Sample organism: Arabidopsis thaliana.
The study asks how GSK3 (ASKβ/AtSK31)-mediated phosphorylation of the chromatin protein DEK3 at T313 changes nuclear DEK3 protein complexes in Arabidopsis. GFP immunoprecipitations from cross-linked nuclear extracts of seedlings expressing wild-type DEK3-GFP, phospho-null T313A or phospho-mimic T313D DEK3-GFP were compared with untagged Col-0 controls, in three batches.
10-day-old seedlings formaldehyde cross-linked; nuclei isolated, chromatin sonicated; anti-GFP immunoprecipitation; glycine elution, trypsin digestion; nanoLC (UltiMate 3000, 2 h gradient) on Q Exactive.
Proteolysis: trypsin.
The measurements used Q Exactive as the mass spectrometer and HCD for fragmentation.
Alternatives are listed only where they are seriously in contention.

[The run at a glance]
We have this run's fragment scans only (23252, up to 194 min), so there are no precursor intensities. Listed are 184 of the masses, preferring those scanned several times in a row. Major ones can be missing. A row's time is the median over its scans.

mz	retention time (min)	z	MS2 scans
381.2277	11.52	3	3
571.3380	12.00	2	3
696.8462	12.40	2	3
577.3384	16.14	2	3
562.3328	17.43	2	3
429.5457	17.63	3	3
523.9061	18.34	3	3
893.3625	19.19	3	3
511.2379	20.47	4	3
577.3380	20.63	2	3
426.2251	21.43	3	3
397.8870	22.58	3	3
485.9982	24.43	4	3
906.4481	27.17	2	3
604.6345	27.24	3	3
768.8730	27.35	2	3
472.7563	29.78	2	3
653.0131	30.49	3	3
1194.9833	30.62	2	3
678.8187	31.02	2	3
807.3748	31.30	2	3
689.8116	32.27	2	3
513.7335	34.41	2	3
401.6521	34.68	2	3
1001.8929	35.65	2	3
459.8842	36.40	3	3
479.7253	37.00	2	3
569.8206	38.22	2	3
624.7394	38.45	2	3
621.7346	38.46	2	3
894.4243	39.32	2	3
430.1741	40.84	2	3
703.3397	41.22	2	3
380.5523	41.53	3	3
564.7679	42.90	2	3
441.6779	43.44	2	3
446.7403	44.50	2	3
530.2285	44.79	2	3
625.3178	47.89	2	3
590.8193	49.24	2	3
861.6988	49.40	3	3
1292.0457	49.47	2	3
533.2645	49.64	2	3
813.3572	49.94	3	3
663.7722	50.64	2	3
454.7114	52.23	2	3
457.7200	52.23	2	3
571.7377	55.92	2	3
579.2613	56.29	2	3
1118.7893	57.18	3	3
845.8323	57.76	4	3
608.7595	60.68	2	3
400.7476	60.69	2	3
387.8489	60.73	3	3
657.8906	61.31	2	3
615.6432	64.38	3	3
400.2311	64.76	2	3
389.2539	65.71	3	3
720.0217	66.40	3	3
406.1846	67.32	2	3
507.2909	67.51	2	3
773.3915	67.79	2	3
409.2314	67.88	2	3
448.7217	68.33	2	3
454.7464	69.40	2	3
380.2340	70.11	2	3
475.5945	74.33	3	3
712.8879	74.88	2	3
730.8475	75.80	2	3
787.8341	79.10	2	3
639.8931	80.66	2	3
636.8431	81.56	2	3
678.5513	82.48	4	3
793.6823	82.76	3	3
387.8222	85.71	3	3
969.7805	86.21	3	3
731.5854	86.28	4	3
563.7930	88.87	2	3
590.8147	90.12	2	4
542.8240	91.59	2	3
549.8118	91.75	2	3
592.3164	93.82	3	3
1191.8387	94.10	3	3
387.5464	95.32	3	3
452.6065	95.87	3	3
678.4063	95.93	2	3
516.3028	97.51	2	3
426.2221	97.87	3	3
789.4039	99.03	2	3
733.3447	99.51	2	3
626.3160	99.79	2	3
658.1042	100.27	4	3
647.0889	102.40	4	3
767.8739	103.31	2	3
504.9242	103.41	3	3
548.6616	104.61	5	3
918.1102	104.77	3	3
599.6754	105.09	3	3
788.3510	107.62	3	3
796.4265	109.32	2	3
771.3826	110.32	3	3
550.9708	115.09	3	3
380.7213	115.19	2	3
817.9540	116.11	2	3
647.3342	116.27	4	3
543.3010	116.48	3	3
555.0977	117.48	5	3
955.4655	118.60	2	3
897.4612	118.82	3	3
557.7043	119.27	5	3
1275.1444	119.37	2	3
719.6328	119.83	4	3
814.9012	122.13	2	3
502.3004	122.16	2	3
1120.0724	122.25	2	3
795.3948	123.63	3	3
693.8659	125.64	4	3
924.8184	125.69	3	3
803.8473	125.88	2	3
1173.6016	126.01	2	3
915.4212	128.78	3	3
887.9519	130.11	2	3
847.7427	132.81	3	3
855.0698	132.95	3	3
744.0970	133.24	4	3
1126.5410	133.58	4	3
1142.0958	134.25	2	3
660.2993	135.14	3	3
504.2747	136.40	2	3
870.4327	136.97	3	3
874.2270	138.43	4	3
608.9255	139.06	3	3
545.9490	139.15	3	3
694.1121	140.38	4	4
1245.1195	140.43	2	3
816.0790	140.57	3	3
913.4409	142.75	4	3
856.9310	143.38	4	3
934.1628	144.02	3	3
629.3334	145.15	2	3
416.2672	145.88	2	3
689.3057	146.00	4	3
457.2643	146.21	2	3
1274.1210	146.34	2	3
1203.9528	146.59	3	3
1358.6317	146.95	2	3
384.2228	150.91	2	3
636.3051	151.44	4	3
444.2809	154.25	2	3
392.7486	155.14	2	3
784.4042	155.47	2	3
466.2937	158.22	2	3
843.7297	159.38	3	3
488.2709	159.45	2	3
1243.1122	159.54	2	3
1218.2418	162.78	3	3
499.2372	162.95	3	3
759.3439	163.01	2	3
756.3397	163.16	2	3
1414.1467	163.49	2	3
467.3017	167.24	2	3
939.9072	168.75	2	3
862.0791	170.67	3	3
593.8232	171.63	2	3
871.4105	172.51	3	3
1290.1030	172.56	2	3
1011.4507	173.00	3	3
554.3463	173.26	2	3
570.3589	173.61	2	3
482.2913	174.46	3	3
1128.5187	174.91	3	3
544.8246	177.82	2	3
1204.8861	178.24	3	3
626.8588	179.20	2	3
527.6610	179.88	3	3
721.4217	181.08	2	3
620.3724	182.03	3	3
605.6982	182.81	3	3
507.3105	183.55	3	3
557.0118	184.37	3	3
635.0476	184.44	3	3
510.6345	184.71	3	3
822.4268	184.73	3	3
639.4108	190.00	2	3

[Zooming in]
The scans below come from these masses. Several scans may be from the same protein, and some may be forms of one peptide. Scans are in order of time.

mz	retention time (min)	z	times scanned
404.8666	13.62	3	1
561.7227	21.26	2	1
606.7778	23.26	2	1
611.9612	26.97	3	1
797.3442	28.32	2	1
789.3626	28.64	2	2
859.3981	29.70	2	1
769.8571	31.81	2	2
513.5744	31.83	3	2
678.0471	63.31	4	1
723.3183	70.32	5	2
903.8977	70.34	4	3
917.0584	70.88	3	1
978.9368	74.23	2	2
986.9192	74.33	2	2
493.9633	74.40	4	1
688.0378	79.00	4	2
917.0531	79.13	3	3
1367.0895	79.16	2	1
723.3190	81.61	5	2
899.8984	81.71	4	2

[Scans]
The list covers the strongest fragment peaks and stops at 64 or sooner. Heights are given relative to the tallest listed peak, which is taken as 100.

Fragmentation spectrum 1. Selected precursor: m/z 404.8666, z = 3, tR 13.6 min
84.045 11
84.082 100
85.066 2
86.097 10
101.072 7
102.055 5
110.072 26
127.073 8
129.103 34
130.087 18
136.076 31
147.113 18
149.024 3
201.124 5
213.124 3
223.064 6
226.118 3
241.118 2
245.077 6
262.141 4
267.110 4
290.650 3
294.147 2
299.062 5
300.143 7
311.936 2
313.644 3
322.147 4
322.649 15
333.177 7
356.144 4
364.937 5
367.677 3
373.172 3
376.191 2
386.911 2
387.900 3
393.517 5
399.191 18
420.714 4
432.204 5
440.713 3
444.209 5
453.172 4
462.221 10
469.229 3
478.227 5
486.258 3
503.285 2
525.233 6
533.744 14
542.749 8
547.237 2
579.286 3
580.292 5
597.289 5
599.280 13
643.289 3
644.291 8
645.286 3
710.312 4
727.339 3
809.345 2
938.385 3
Matched peaks: 84.045 = immonium E-H2O; 84.082 = immonium K-NH3; 86.097 = immonium L/I; 101.072 = immonium Q; 102.055 = immonium E; 110.072 = immonium H; 129.103 = y1-H2O; 130.087 = y1-NH3; 147.113 = y1; 241.118 = b2-NH3; 245.077 = internal ED; 262.141 = y2; 267.110 = internal HE; 300.143 = y5^2; 333.177 = y3; 356.144 = b3-NH3; 367.677 = b6-NH3^2; 373.172 = b3; 376.191 = b6^2; 399.191 = p-NH3^3; 420.714 = y7^2; 432.204 = b7-NH3^2; 440.713 = b7^2; 444.209 = y4-H2O; 453.172 = internal HEAD; 462.221 = y4; 469.229 = b4-NH3; 478.227 = y8^2; 486.258 = b4; 525.233 = b9-NH3^2; 533.744 = b9^2; 542.749 = y9^2; 597.289 = b5-NH3; 599.280 = y5; 710.312 = y6-NH3; 727.339 = y6
Candidate peptides:
1. KEDIQHEADK (confidence 99%)

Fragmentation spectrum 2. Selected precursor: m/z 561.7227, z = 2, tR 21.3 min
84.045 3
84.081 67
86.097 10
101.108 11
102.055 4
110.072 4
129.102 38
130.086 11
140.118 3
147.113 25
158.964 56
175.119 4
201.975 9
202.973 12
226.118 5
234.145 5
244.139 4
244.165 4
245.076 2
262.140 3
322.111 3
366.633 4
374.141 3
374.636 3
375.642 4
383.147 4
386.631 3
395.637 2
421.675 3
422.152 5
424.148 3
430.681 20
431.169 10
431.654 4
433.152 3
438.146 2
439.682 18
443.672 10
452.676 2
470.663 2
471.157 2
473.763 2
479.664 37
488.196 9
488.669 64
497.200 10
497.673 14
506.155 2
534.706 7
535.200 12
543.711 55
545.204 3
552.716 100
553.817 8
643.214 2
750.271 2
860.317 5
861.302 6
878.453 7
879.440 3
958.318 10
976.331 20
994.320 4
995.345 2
Matched peaks: none
Candidate peptides: no reliable match

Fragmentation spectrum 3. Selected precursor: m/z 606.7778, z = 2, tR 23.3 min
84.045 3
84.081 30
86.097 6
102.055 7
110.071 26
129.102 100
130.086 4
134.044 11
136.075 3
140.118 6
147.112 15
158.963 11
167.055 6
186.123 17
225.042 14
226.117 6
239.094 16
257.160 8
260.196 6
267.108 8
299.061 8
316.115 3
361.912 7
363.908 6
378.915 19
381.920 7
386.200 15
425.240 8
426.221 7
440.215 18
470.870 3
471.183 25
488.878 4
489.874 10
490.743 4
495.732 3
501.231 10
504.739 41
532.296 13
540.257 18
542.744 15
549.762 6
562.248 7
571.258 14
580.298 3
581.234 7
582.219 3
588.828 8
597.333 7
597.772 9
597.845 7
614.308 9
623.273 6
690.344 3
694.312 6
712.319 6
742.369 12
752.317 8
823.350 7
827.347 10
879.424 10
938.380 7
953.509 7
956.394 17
Matched peaks: 84.045 = immonium E-H2O; 84.081 = immonium K-NH3; 86.097 = immonium L/I; 102.055 = immonium E; 110.071 = immonium H; 134.044 = y1; 186.123 = internal GK; 257.160 = b3; 267.108 = internal HE; 316.115 = y3-H2O; 386.200 = b4; 440.215 = b8^2; 471.183 = y4; 495.732 = b9-H2O^2; 501.231 = b5; 504.739 = b9^2; 540.257 = b10^2; 542.744 = y9^2; 562.248 = y10-H2O^2; 571.258 = y10^2; 581.234 = y5-H2O; 582.219 = y5-NH3; 597.772 = p-H2O^2; 614.308 = b6; 694.312 = y6-H2O; 712.319 = y6; 742.369 = b7; 827.347 = y7; 879.424 = b8; 938.380 = y8-H2O; 956.394 = y8
Candidate peptides:
1. AGKEDIQHEAD (confidence 99%)

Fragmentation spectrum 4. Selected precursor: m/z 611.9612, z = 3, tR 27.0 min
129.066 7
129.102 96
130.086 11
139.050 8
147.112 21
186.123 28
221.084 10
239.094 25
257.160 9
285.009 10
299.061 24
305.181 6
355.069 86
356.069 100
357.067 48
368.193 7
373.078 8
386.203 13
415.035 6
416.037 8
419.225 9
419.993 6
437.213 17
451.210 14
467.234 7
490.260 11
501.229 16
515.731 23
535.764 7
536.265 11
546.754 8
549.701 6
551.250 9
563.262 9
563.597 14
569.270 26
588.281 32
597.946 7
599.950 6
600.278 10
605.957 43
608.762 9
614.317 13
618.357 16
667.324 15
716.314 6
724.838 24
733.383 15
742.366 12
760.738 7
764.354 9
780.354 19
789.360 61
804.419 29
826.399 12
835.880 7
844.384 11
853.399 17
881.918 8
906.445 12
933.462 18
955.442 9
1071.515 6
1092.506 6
Matched peaks: none
Candidate peptides: no confident match

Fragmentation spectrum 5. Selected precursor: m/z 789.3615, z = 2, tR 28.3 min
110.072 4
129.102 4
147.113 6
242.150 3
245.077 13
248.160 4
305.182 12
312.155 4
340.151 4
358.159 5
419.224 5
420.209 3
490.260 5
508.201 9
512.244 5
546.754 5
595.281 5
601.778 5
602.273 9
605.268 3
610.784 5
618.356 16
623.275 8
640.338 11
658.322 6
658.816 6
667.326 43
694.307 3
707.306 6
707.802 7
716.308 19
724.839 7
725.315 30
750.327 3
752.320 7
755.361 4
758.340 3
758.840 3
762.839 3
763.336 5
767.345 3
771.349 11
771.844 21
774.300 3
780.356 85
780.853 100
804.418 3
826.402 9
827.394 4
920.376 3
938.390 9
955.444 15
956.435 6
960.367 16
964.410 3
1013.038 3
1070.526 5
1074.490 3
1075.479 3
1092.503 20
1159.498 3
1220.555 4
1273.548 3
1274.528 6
Matched peaks: 110.072 = immonium H; 129.102 = y1-H2O; 147.113 = y1; 242.150 = internal IQ; 245.077 = b2; 248.160 = y2; 305.182 = y3; 340.151 = b3-H2O; 358.159 = b3; 419.224 = y4; 490.260 = y5; 546.754 = y10^2; 595.281 = a5; 601.778 = y11-H2O^2; 602.273 = y11-NH3^2; 605.268 = b5-H2O; 610.784 = y11^2; 618.356 = y6; 623.275 = b5; 658.322 = y12-H2O^2; 658.816 = y12-NH3^2; 667.326 = y12^2; 707.306 = b13-H2O^2; 707.802 = b13-H2O^2 iso1; 716.308 = b13^2; 724.839 = y13^2; 752.320 = b6; 755.361 = y7; 780.356 = p-H2O^2; 780.853 = p-NH3^2; 826.402 = y8; 955.444 = y9; 960.367 = b8; 1074.490 = y10-H2O; 1075.479 = y10-NH3; 1092.503 = y10; 1159.498 = b10; 1220.555 = y11; 1273.548 = b11
Candidate peptides:
1. EDIQHEADKANGTK with a sodium ion in place of a proton (+21.982 Da) (unlocalised) (confidence 90%)

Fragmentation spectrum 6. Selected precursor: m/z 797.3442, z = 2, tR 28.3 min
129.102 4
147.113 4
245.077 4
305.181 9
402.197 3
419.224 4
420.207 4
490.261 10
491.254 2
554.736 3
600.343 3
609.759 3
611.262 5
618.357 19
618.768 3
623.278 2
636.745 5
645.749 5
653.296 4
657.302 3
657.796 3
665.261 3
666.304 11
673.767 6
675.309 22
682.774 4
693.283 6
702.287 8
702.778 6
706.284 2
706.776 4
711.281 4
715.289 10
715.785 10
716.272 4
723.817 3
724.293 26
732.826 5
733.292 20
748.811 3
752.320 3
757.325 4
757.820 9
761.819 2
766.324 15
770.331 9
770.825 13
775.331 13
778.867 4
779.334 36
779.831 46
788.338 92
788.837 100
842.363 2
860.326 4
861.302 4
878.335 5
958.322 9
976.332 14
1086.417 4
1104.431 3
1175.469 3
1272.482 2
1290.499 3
Matched peaks: none
Candidate peptides: not identified

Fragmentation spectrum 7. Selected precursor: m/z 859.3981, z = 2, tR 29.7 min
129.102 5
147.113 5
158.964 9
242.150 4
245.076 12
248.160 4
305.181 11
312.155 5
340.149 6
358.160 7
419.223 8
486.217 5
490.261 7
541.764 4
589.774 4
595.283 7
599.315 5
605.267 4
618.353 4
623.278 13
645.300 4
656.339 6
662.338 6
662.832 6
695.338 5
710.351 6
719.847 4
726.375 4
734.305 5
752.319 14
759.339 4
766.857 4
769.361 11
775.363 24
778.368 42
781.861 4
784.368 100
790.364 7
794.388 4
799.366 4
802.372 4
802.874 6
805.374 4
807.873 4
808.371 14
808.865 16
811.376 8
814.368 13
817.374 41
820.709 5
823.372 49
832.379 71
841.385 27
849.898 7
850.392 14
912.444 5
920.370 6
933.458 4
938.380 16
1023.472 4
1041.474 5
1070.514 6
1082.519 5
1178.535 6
Against scan 5, this peptide measures about 140.07 Da heavier. The peaks in common include that scan's b3, b5, b6, y1, y2, y3, y4 and y5.
Matched peaks: 129.102 = y1-H2O; 147.113 = y1; 245.076 = b2; 248.160 = y2; 305.181 = y3; 340.149 = b3-H2O; 358.160 = b3; 419.223 = y4; 486.217 = b4; 490.261 = y5; 595.283 = a5; 605.267 = b5-H2O; 623.278 = b5; 734.305 = b6-H2O; 752.319 = b6; 850.392 = p-H2O^2; 920.370 = b8-H2O; 938.380 = b8
Candidate peptides:
1. EDIQHEADK[+162.0528]ANGTK (confidence 90%)

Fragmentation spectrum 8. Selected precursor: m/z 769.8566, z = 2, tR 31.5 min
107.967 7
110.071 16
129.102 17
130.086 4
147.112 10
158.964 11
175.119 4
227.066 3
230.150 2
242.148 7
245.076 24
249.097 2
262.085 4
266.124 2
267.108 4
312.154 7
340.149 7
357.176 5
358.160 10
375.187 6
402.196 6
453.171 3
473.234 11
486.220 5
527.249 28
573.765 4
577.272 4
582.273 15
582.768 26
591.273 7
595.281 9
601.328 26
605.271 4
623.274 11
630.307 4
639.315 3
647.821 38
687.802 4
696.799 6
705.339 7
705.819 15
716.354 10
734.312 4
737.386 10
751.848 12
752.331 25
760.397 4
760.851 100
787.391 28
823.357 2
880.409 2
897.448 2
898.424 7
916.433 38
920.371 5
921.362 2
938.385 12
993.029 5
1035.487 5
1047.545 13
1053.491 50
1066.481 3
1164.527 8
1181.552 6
Against scan 5, the neutral mass is about 39.01 Da lighter. The peaks in common include scan 5's b2, b3, b5 and y1. Shifted by that mass, divided by the ion's charge: scan 5's b13^2 to 696.799, y7 to 716.354, y8 to 787.391, y9 to 916.433, y10 to 1053.491.
Matched peaks: 110.071 = immonium H; 129.102 = y1-H2O; 130.086 = y1-NH3; 147.112 = y1; 227.066 = b2-H2O; 230.150 = y2-H2O; 242.148 = internal IQ; 245.076 = b2; 249.097 = internal HE-H2O; 266.124 = internal QH; 267.108 = internal HE; 340.149 = b3-H2O; 357.176 = internal DIQ; 358.160 = b3; 402.196 = y4; 453.171 = internal HEAD; 473.234 = y5; 486.220 = b4; 527.249 = y10^2; 582.273 = y11-H2O^2; 582.768 = y11-NH3^2; 591.273 = y11^2; 595.281 = a5; 601.328 = y6; 605.271 = b5-H2O; 623.274 = b5; 647.821 = y12^2; 687.802 = b13-H2O^2; 696.799 = b13^2; 705.339 = y13^2; 716.354 = y7; 734.312 = b6-H2O; 760.851 = p-H2O^2; 787.391 = y8; 823.357 = b7; 898.424 = y9-H2O; 916.433 = y9; 920.371 = b8-H2O; 921.362 = b8-NH3; 938.385 = b8; 1035.487 = y10-H2O; 1053.491 = y10; 1066.481 = b9; 1164.527 = y11-NH3; 1181.552 = y11
Candidate peptides:
1. EDIQHEADKAN[-17.0265]GTK (confidence 70%)

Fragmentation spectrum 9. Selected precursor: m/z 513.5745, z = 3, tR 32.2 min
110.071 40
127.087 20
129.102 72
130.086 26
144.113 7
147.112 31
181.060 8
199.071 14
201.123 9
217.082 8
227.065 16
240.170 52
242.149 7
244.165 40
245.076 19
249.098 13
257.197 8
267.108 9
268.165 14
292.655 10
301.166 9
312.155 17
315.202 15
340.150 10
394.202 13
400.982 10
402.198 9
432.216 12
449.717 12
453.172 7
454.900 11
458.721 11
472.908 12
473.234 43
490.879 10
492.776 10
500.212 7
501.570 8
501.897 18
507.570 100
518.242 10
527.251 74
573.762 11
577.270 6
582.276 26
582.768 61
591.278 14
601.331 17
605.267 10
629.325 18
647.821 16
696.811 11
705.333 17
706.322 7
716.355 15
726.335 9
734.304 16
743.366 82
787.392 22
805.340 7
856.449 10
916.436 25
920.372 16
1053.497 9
Against scan 5, the neutral mass is about 39.01 Da lighter. Shared peaks include that scan's b2 and y1. Moved by the same mass, divided by the ion's charge: scan 5's y7 to 716.355, y8 to 787.392, y9 to 916.436, y10 to 1053.497, y10^2 to 527.251.
Matched peaks: 110.071 = immonium H; 129.102 = y1-H2O; 130.086 = y1-NH3; 147.112 = y1; 217.082 = a2; 227.065 = b2-H2O; 242.149 = internal IQ; 245.076 = b2; 249.098 = internal HE-H2O; 267.108 = internal HE; 292.655 = y6-NH3^2; 301.166 = y6^2; 340.150 = b3-H2O; 394.202 = y8^2; 402.198 = y4; 432.216 = y12^3; 449.717 = y9-H2O^2; 453.172 = internal HEAD; 458.721 = y9^2; 473.234 = y5; 507.570 = p-H2O^3; 518.242 = y10-H2O^2; 527.251 = y10^2; 582.276 = y11-H2O^2; 582.768 = y11-NH3^2; 591.278 = y11^2; 601.331 = y6; 605.267 = b5-H2O; 647.821 = y12^2; 705.333 = y13^2; 716.355 = y7; 734.304 = b6-H2O; 787.392 = y8; 805.340 = b7-H2O; 916.436 = y9; 920.372 = b8-H2O; 1053.497 = y10
Candidate peptides:
1. EDIQHEADKAN[-17.0265]GTK (confidence 70%)

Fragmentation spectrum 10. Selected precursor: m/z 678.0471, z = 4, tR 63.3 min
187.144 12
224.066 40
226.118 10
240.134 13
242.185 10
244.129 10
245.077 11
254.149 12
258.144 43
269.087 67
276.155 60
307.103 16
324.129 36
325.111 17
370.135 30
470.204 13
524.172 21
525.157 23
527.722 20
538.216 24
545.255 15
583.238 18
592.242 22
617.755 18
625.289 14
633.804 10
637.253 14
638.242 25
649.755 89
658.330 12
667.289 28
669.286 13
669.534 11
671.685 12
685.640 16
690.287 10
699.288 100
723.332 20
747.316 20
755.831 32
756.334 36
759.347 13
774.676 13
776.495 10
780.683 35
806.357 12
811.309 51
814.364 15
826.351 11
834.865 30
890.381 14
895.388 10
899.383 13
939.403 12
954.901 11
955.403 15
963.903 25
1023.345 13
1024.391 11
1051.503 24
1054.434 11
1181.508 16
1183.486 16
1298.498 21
Matched peaks: 242.185 = internal IK; 244.129 = internal DK; 245.077 = internal DE; 258.144 = y2-H2O; 269.087 = b3; 276.155 = y2; 370.135 = b4; 470.204 = y8^2; 524.172 = b6-H2O; 525.157 = b6-NH3; 527.722 = y9^2; 538.216 = y4; 583.238 = y10-H2O^2; 592.242 = y10^2; 617.755 = y11-CH4SO^2; 637.253 = b7-H2O; 638.242 = b7-NH3; 649.755 = y11^2; 667.289 = y12-CH4SO^2; 685.640 = y18^3; 690.287 = y12-H2O^2; 699.288 = y12^2; 723.332 = y19^3; 747.316 = y13-NH3^2; 755.831 = y13^2; 756.334 = y13^2 iso1; 780.683 = y21^3; 806.357 = y14^2; 811.309 = y7; 814.364 = y22^3; 826.351 = y15-NH3^2; 834.865 = y15^2; 890.381 = y16-H2O^2; 899.383 = y16^2; 939.403 = y8; 954.901 = y17-H2O^2; 955.403 = y17-NH3^2; 963.903 = y17^2; 1054.434 = y9; 1181.508 = b12-H2O; 1183.486 = y10; 1298.498 = y11
Candidate peptides:
1. D[-18.0106]GNTGDIKEEGTLVDEDKGTDM[+15.9949]DEK (confidence 75%)
2. DGNTGD[-18.0106]IKEEGTLVDEDKGTDM[+15.9949]DEK (confidence 5%)
These differ only in where the modification sits.

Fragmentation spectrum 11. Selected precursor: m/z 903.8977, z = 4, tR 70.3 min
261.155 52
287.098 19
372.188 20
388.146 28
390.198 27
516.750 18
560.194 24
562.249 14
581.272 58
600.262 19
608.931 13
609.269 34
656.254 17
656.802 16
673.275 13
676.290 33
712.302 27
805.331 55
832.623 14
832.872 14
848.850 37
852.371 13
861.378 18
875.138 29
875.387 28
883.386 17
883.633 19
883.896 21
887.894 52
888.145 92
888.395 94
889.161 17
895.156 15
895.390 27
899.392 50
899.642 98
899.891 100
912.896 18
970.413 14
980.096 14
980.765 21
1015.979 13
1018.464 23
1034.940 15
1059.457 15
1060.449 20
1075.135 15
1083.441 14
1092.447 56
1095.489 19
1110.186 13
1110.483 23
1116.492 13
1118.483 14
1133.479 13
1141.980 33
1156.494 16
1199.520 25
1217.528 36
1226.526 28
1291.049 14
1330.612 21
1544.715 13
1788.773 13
Matched peaks: 261.155 = y2; 287.098 = b3; 372.188 = y3-H2O; 388.146 = b4; 390.198 = y3; 516.750 = y9^2; 560.194 = b6; 562.249 = y5; 581.272 = y10^2; 600.262 = b12-H2O^2; 608.931 = y16^3; 609.269 = b12^2; 656.254 = b7-NH3; 656.802 = b13-H2O^2; 673.275 = b7; 676.290 = y6; 712.302 = y12^2; 805.331 = y7; 848.850 = y15^2; 875.138 = y32^4; 875.387 = y32^4 iso1; 887.894 = p-CH4SO^4; 888.145 = p-CH4SO^4 iso1; 888.395 = p-CH4SO^4 iso2; 899.392 = p-H2O^4; 899.642 = p-NH3^4; 899.891 = p-NH3^4 iso1; 912.896 = y16^2; 970.413 = y17^2; 980.765 = y26^3; 1018.464 = y27^3; 1034.940 = y18^2; 1059.457 = b10; 1060.449 = y19-CH4SO^2; 1075.135 = b30^3; 1083.441 = y19-H2O^2; 1092.447 = y19^2; 1095.489 = b21^2; 1133.479 = y20-NH3^2; 1141.980 = y20^2; 1199.520 = b12-H2O; 1217.528 = b12; 1226.526 = b23^2; 1291.049 = b24^2; 1330.612 = b13; 1544.715 = b15; 1788.773 = b17
Candidate peptides:
1. DGNTGDIKEEGTLVDEDKGTDM[+15.9949]DEKVENGDENK (confidence 99%)

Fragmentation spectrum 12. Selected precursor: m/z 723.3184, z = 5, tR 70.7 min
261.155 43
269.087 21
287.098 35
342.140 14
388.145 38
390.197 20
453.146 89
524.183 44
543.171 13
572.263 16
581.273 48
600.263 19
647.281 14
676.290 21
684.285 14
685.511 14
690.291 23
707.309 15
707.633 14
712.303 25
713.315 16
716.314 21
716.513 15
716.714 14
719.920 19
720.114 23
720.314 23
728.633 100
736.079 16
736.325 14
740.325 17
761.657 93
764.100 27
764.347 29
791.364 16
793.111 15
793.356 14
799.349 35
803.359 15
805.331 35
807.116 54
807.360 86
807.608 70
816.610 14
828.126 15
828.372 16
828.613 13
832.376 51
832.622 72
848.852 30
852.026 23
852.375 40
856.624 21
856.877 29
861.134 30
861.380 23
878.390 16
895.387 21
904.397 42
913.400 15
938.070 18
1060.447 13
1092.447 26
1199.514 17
Same neutral mass as scan 11, in a different charge state and at about the same time. Shared peaks include scan 11's y2, y3, y6, y7, y10^2, y12^2, y15^2 and y19^2.
Matched peaks: 261.155 = y2; 269.087 = b3-H2O; 287.098 = b3; 388.145 = b4; 390.197 = y3; 543.171 = b6-NH3; 572.263 = y10-H2O^2; 581.273 = y10^2; 600.263 = b12-H2O^2; 647.281 = y17^3; 676.290 = y6; 690.291 = y18^3; 712.303 = y12^2; 728.633 = y19^3; 761.657 = y20^3; 764.347 = b15-NH3^2; 799.349 = y21^3; 805.331 = y7; 828.372 = b16-H2O^2; 848.852 = y15^2; 904.397 = y8; 938.070 = y25^3; 1060.447 = y19-CH4SO^2; 1092.447 = y19^2; 1199.514 = b12-H2O
Candidate peptides:
1. DGNTGDIKEEGTLVDEDKGTDM[+15.9949]DEKVENGDENK (confidence 99%)

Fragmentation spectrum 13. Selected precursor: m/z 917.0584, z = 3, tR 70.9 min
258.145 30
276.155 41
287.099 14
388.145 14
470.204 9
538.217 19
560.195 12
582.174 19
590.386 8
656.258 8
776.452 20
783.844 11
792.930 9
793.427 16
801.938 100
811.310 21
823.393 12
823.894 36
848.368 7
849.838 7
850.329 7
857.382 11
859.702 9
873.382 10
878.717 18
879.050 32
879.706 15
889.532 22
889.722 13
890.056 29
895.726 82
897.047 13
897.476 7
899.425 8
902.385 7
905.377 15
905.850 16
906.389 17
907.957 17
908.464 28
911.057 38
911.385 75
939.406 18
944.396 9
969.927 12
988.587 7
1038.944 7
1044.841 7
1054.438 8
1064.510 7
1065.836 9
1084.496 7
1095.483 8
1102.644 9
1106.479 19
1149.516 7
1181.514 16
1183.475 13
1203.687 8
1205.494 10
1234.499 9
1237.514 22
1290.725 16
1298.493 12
Matched peaks: 258.145 = y2-H2O; 276.155 = y2; 287.099 = b3; 388.145 = b4; 470.204 = y8^2; 538.217 = y4; 560.195 = b6; 656.258 = b7-NH3; 783.844 = b15^2; 811.310 = y7; 848.368 = b16^2; 859.702 = y23^3; 878.717 = y24^3; 879.050 = y24^3 iso1; 895.726 = p-CH4SO^3; 911.057 = p-H2O^3; 911.385 = p-NH3^3; 939.406 = y8; 969.927 = b18^2; 1038.944 = y18^2; 1054.438 = y9; 1095.483 = y19^2; 1106.479 = b21^2; 1149.516 = y21-CH4SO^2; 1181.514 = y21^2; 1183.475 = y10; 1234.499 = y11-CH4SO; 1237.514 = b23^2; 1298.493 = y11
Candidate peptides:
1. DGNTGDIKEEGTLVDEDKGTDM[+15.9949]DEK and a sodium ion in place of a proton (+21.982 Da), position not fixed by the fragments (confidence 40%)

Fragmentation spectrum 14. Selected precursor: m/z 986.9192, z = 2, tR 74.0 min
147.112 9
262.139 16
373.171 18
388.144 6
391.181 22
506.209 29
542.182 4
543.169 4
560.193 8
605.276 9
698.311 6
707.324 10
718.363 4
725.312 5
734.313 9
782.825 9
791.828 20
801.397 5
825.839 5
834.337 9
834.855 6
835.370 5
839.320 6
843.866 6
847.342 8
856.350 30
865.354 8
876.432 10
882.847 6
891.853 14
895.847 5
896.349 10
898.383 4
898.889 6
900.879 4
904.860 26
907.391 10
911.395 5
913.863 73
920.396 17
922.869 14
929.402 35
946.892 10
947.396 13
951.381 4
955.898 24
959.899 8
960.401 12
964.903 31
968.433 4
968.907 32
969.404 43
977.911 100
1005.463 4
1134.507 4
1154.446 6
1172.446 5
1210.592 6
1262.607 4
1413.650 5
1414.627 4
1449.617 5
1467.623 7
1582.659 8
Matched peaks: none
Candidate peptides: no confident match

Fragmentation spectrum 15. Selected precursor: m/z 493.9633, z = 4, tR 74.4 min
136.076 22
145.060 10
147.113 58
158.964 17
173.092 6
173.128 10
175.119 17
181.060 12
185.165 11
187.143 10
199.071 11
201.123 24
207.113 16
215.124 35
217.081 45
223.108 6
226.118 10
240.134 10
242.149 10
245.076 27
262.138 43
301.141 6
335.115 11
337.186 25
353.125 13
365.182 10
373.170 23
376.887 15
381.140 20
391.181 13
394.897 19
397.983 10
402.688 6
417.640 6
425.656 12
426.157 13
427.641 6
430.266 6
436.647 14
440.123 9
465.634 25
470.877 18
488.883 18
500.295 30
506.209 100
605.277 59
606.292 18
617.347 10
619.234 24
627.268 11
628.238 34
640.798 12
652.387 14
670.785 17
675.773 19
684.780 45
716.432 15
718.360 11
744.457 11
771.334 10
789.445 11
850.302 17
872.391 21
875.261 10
Matched peaks: 145.060 = a2; 147.113 = y1; 262.138 = y2; 373.170 = y3-H2O; 391.181 = y3; 506.209 = y4; 605.277 = y5; 619.234 = b12-H2O^2; 628.238 = b12^2; 675.773 = b13-H2O^2; 684.780 = b13^2; 718.360 = y6
Candidate peptides:
1. DGNTGDIKEEGTLVDEDK with a calcium ion in place of two protons (+37.947 Da); the site is not settled (confidence 40%)

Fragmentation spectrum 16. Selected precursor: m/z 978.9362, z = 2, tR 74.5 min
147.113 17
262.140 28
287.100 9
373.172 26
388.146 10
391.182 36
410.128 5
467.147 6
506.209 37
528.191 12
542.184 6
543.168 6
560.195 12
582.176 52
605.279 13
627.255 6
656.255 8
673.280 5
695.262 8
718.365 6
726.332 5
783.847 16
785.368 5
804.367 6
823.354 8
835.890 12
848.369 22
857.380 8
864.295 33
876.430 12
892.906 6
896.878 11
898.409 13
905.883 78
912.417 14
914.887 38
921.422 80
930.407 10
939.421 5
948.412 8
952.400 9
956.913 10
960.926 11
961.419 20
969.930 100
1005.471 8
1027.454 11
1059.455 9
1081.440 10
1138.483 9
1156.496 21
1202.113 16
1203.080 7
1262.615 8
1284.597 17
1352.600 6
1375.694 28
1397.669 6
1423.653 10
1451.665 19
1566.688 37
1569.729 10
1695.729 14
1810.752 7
Matched peaks: 147.113 = y1; 262.140 = y2; 287.100 = b3; 373.172 = y3-H2O; 388.146 = b4; 391.182 = y3; 410.128 = internal NTGD[+21.9819]; 506.209 = y4; 582.176 = b6; 605.279 = y5; 695.262 = b7; 718.365 = y6; 726.332 = b14^2; 783.847 = b15^2; 785.368 = y14^2; 823.354 = b8; 835.890 = y15^2; 848.369 = b16^2; 876.430 = y8; 892.906 = y16^2; 896.878 = b17-H2O^2; 905.883 = b17^2; 912.417 = y17-H2O^2; 921.422 = y17^2; 952.400 = b9; 969.930 = p-H2O^2; 1005.471 = y9; 1081.440 = b10; 1262.615 = y11; 1352.600 = b13; 1375.694 = y12; 1451.665 = b14; 1566.688 = b15; 1569.729 = y14; 1695.729 = b16; 1810.752 = b17
Candidate peptides:
1. DGNTGDIKEEGTLVDEDK + a sodium ion in place of a proton (+21.982 Da) (site open) (confidence 90%)

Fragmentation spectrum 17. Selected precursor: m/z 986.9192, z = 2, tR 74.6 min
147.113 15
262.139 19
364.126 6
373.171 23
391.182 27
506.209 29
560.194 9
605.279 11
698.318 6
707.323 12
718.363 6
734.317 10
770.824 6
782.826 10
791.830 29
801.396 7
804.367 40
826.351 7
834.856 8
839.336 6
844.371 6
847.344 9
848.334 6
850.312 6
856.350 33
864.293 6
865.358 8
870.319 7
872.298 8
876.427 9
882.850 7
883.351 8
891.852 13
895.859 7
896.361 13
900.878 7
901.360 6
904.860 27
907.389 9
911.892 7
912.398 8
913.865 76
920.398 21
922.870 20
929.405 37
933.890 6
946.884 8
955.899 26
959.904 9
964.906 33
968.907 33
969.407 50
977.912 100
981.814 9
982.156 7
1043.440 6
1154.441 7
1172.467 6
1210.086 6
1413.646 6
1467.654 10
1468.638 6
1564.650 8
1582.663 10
Compared with scan 16, this peptide measures about 15.97 Da heavier. The peaks in common include that scan's y1, y2, y3, y4, y5, y6 and y8. Shifted by that mass, divided by the ion's charge: scan 16's b14^2 to 734.317, b15 to 1582.663, b15^2 to 791.830, b16^2 to 856.350, b17^2 to 913.865.
Matched peaks: 147.113 = y1; 262.139 = y2; 373.171 = y3-H2O; 391.182 = y3; 506.209 = y4; 560.194 = b6; 605.279 = y5; 698.318 = y12-H2O^2; 707.323 = y12^2; 718.363 = y6; 734.317 = b14^2; 782.826 = b15-H2O^2; 791.830 = b15^2; 801.396 = y7-H2O; 847.344 = b16-H2O^2; 856.350 = b16^2; 876.427 = y8; 904.860 = b17-H2O^2; 912.398 = b9-H2O; 913.865 = b17^2; 920.398 = y17-H2O^2; 929.405 = y17^2; 977.912 = p-H2O^2; 1172.467 = y10; 1413.646 = y12; 1564.650 = b15-H2O; 1582.663 = b15
Candidate peptides:
1. DGNTGDIKEEGTLVDEDK with a calcium ion in place of two protons (+37.947 Da); the site is not settled (confidence 90%)

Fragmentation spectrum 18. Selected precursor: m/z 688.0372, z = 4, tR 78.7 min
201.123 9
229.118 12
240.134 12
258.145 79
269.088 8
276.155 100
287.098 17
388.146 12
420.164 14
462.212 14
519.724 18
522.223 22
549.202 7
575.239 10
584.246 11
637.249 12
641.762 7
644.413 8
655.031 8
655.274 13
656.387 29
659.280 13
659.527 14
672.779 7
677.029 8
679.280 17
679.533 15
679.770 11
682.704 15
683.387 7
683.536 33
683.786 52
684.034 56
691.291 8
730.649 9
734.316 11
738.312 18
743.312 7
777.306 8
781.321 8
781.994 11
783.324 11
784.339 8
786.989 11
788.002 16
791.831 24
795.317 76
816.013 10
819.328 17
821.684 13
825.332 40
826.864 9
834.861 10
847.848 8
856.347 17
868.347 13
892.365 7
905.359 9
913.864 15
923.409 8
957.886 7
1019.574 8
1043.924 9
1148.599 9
Against scan 17, the neutral mass is about 776.30 Da heavier. The peaks in common include scan 17's b14^2, b15^2, b16^2 and b17^2. Shifted by that mass: scan 17's y1 to 923.409 (y8 here).
Matched peaks: 258.145 = y2-H2O; 269.088 = b3-H2O; 276.155 = y2; 287.098 = b3; 388.146 = b4; 420.164 = b8^2; 462.212 = y8^2; 519.724 = y9^2; 522.223 = y4; 549.202 = b10^2; 575.239 = y10-H2O^2; 584.246 = y10^2; 637.249 = y5; 641.762 = y11^2; 659.280 = y24^4; 659.527 = y24^4 iso1; 683.536 = p-H2O^4; 683.786 = p-NH3^4; 684.034 = p-NH3^4 iso1; 691.291 = y12^2; 734.316 = b14^2; 743.312 = b21^3; 777.306 = y7-H2O; 783.324 = b15-NH3^2; 786.989 = b22^3; 788.002 = y21^3; 791.831 = b15^2; 795.317 = y7; 821.684 = y22^3; 825.332 = b23^3; 826.864 = y15^2; 856.347 = b16^2; 868.347 = b24^3; 905.359 = b17-NH3^2; 913.864 = b17^2; 923.409 = y8
Candidate peptides:
1. DGNTGDIKEEGTLVDEDKGTDMDEK plus a calcium ion in place of two protons (+37.947 Da), site not determined (confidence 90%)

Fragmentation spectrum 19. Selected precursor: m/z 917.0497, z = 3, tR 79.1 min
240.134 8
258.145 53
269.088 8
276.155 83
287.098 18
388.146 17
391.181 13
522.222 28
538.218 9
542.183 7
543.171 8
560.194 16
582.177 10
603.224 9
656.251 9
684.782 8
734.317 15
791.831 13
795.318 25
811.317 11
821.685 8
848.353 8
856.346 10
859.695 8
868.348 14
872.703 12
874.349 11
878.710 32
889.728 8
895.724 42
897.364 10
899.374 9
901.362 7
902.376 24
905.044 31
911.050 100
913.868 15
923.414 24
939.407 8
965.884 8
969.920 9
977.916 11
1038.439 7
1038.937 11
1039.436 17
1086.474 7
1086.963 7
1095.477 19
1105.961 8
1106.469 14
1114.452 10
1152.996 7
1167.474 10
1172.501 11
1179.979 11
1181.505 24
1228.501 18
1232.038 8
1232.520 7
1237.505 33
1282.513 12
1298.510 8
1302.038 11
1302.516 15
Matched peaks: none
Candidate peptides: unidentified

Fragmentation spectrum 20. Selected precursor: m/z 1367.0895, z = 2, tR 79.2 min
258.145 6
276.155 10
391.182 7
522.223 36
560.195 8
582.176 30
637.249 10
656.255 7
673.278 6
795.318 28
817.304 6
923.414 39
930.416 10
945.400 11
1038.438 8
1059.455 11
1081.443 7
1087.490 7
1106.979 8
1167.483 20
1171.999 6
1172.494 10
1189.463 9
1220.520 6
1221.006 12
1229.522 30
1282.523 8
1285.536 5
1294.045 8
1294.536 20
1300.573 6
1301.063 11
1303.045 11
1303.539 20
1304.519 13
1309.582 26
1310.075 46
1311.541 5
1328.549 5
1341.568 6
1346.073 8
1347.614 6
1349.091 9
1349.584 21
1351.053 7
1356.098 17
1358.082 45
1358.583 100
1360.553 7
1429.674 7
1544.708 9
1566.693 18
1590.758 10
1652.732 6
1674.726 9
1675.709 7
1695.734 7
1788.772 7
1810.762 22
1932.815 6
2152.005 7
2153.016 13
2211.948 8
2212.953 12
Matched peaks: none
Candidate peptides: unidentified

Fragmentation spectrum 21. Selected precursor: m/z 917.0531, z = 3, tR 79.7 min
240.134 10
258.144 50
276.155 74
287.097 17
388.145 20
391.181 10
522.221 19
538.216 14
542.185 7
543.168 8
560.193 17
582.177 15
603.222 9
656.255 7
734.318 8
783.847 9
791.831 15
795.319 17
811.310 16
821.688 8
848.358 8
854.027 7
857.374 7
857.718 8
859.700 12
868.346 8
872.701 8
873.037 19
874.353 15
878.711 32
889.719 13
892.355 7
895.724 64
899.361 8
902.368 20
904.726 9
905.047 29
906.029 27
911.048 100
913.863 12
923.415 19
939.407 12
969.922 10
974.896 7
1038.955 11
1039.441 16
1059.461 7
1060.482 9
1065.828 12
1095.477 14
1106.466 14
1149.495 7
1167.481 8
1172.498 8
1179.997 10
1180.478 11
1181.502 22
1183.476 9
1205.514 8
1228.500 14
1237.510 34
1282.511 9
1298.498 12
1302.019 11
Matched peaks: none
Candidate peptides: unknown

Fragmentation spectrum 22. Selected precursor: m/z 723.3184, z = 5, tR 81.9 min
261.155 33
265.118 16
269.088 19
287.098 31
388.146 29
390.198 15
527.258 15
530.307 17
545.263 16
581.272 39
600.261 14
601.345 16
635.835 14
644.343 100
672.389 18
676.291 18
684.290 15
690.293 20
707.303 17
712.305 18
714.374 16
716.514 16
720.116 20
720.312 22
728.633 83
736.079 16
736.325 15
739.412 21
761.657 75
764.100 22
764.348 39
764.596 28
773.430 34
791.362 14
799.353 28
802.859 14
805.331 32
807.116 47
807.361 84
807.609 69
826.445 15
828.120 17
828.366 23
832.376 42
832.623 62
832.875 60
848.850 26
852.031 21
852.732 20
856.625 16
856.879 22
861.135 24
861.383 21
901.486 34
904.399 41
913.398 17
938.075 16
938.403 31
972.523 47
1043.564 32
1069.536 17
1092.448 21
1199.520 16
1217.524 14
The same precursor as scan 12, but 11 min later. The peaks in common include scan 12's y12^2, y15^2, y18^3, y19^2, y19^3, y20^3, y21^3 and y25^3.
Matched peaks: 261.155 = y2; 269.088 = b3-H2O; 287.098 = b3; 388.146 = b4; 390.198 = y3; 581.272 = y10^2; 600.261 = b12-H2O^2; 676.291 = y6; 690.293 = y18^3; 712.305 = y12^2; 728.633 = y19^3; 761.657 = y20^3; 764.348 = b15-NH3^2; 799.353 = y21^3; 805.331 = y7; 828.366 = b16-H2O^2; 848.850 = y15^2; 904.399 = y8; 938.075 = y25^3; 938.403 = y25^3 iso1; 1092.448 = y19^2; 1199.520 = b12-H2O; 1217.524 = b12
Candidate peptides:
1. DGNTGDIKEEGTLVDEDKGTDM[+15.9949]DEKVENGDENK (confidence 99%)

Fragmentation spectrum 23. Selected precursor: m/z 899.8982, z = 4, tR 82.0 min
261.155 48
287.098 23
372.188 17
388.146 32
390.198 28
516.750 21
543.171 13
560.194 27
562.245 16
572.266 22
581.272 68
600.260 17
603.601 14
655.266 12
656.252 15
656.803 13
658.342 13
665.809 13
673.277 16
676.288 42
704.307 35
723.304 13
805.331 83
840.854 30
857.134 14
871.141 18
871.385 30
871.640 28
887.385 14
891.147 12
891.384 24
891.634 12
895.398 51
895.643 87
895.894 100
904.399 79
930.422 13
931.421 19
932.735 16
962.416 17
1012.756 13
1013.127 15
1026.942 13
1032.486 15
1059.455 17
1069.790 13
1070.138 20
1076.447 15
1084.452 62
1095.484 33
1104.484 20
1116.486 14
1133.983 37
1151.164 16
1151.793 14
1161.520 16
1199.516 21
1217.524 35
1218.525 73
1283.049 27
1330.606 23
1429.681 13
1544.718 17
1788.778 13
Against scan 12, this peptide measures about 15.99 Da lighter. Recurring here: that scan's b3, b4, y2, y3, y6, y7, y8 and y10^2. Moved by the same mass, divided by the ion's charge: that scan's y12^2 to 704.307, y15^2 to 840.854, y19^2 to 1084.452, y19^3 to 723.304, y25^3 to 932.735.
Matched peaks: 261.155 = y2; 287.098 = b3; 372.188 = y3-H2O; 388.146 = b4; 390.198 = y3; 516.750 = y9^2; 543.171 = b6-NH3; 560.194 = b6; 562.245 = y5; 572.266 = y10-H2O^2; 581.272 = y10^2; 600.260 = b12-H2O^2; 603.601 = y16^3; 655.266 = b7-H2O; 656.252 = b7-NH3; 656.803 = b13-H2O^2; 665.809 = b13^2; 673.277 = b7; 676.288 = y6; 704.307 = y12^2; 723.304 = y19^3; 805.331 = y7; 840.854 = y15^2; 871.141 = y32^4; 871.385 = y32^4 iso1; 871.640 = y32^4 iso2; 895.398 = p-H2O^4; 895.643 = p-NH3^4; 895.894 = y16-H2O^2; 904.399 = y8; 930.422 = b9; 931.421 = b26^3; 932.735 = y25^3; 962.416 = y17^2; 1013.127 = y27^3; 1026.942 = y18^2; 1032.486 = y9; 1059.455 = b10; 1069.790 = b30^3; 1084.452 = y19^2; 1095.484 = b21^2; 1116.486 = b11; 1133.983 = y20^2; 1199.516 = b12-H2O; 1217.524 = b12; 1218.525 = b23^2; 1283.049 = b24^2; 1330.606 = b13; 1429.681 = b14; 1544.718 = b15; 1788.778 = b17
Candidate peptides:
1. DGNTGDIKEEGTLVDEDKGTDMDEKVENGDENK (confidence 99%)

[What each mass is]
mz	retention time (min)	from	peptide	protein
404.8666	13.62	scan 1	KEDIQHEADK	DEK3
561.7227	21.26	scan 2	no label	-
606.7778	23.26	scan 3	AGKEDIQHEAD	DEK3
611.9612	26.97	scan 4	no label	-
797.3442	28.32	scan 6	no label	-
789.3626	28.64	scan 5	EDIQHEADKANGTK with a sodium ion in place of a proton (+21.982 Da) (unlocalised)	DEK3
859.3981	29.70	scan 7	EDIQHEADK[+162.0528]ANGTK	DEK3
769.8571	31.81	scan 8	EDIQHEADKAN[-17.0265]GTK (uncertain)	DEK3, if the peptide is right
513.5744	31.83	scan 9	EDIQHEADKAN[-17.0265]GTK (uncertain)	DEK3, if the peptide is right
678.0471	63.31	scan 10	D[-18.0106]GNTGDIKEEGTLVDEDKGTDM[+15.9949]DEK (uncertain)	DEK3, if the peptide is right
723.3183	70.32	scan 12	DGNTGDIKEEGTLVDEDKGTDM[+15.9949]DEKVENGDENK	DEK3
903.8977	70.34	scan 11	DGNTGDIKEEGTLVDEDKGTDM[+15.9949]DEKVENGDENK	DEK3
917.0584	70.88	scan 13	DGNTGDIKEEGTLVDEDKGTDM[+15.9949]DEK, carrying a sodium ion in place of a proton (+21.982 Da) at an undetermined site (only a guess)	DEK3, if the peptide is right
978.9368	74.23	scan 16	DGNTGDIKEEGTLVDEDK and a sodium ion in place of a proton (+21.982 Da), position not fixed by the fragments	DEK3
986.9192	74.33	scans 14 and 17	DGNTGDIKEEGTLVDEDK and a calcium ion in place of two protons (+37.947 Da), position not fixed by the fragments	DEK3
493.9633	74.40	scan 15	DGNTGDIKEEGTLVDEDK, carrying a calcium ion in place of two protons (+37.947 Da) at an undetermined site (only a guess)	DEK3, if the peptide is right
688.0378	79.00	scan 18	DGNTGDIKEEGTLVDEDKGTDMDEK and a calcium ion in place of two protons (+37.947 Da), position not fixed by the fragments	DEK3
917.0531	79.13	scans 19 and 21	no label	-
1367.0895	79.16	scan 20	no label	-
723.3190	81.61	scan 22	DGNTGDIKEEGTLVDEDKGTDM[+15.9949]DEKVENGDENK	DEK3
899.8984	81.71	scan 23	DGNTGDIKEEGTLVDEDKGTDMDEKVENGDENK	DEK3

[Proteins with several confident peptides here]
- Scans 1, 3, 5, 7, 11, 12, 16, 17, 18, 22 and 23: 6 peptides of DEK domain-containing chromatin-associated protein 3 (DEK3, Q9SUA1). These scans cover residues 158-207 of its 763 residues. Scans 8, 9, 10, 13 and 15 may belong here too.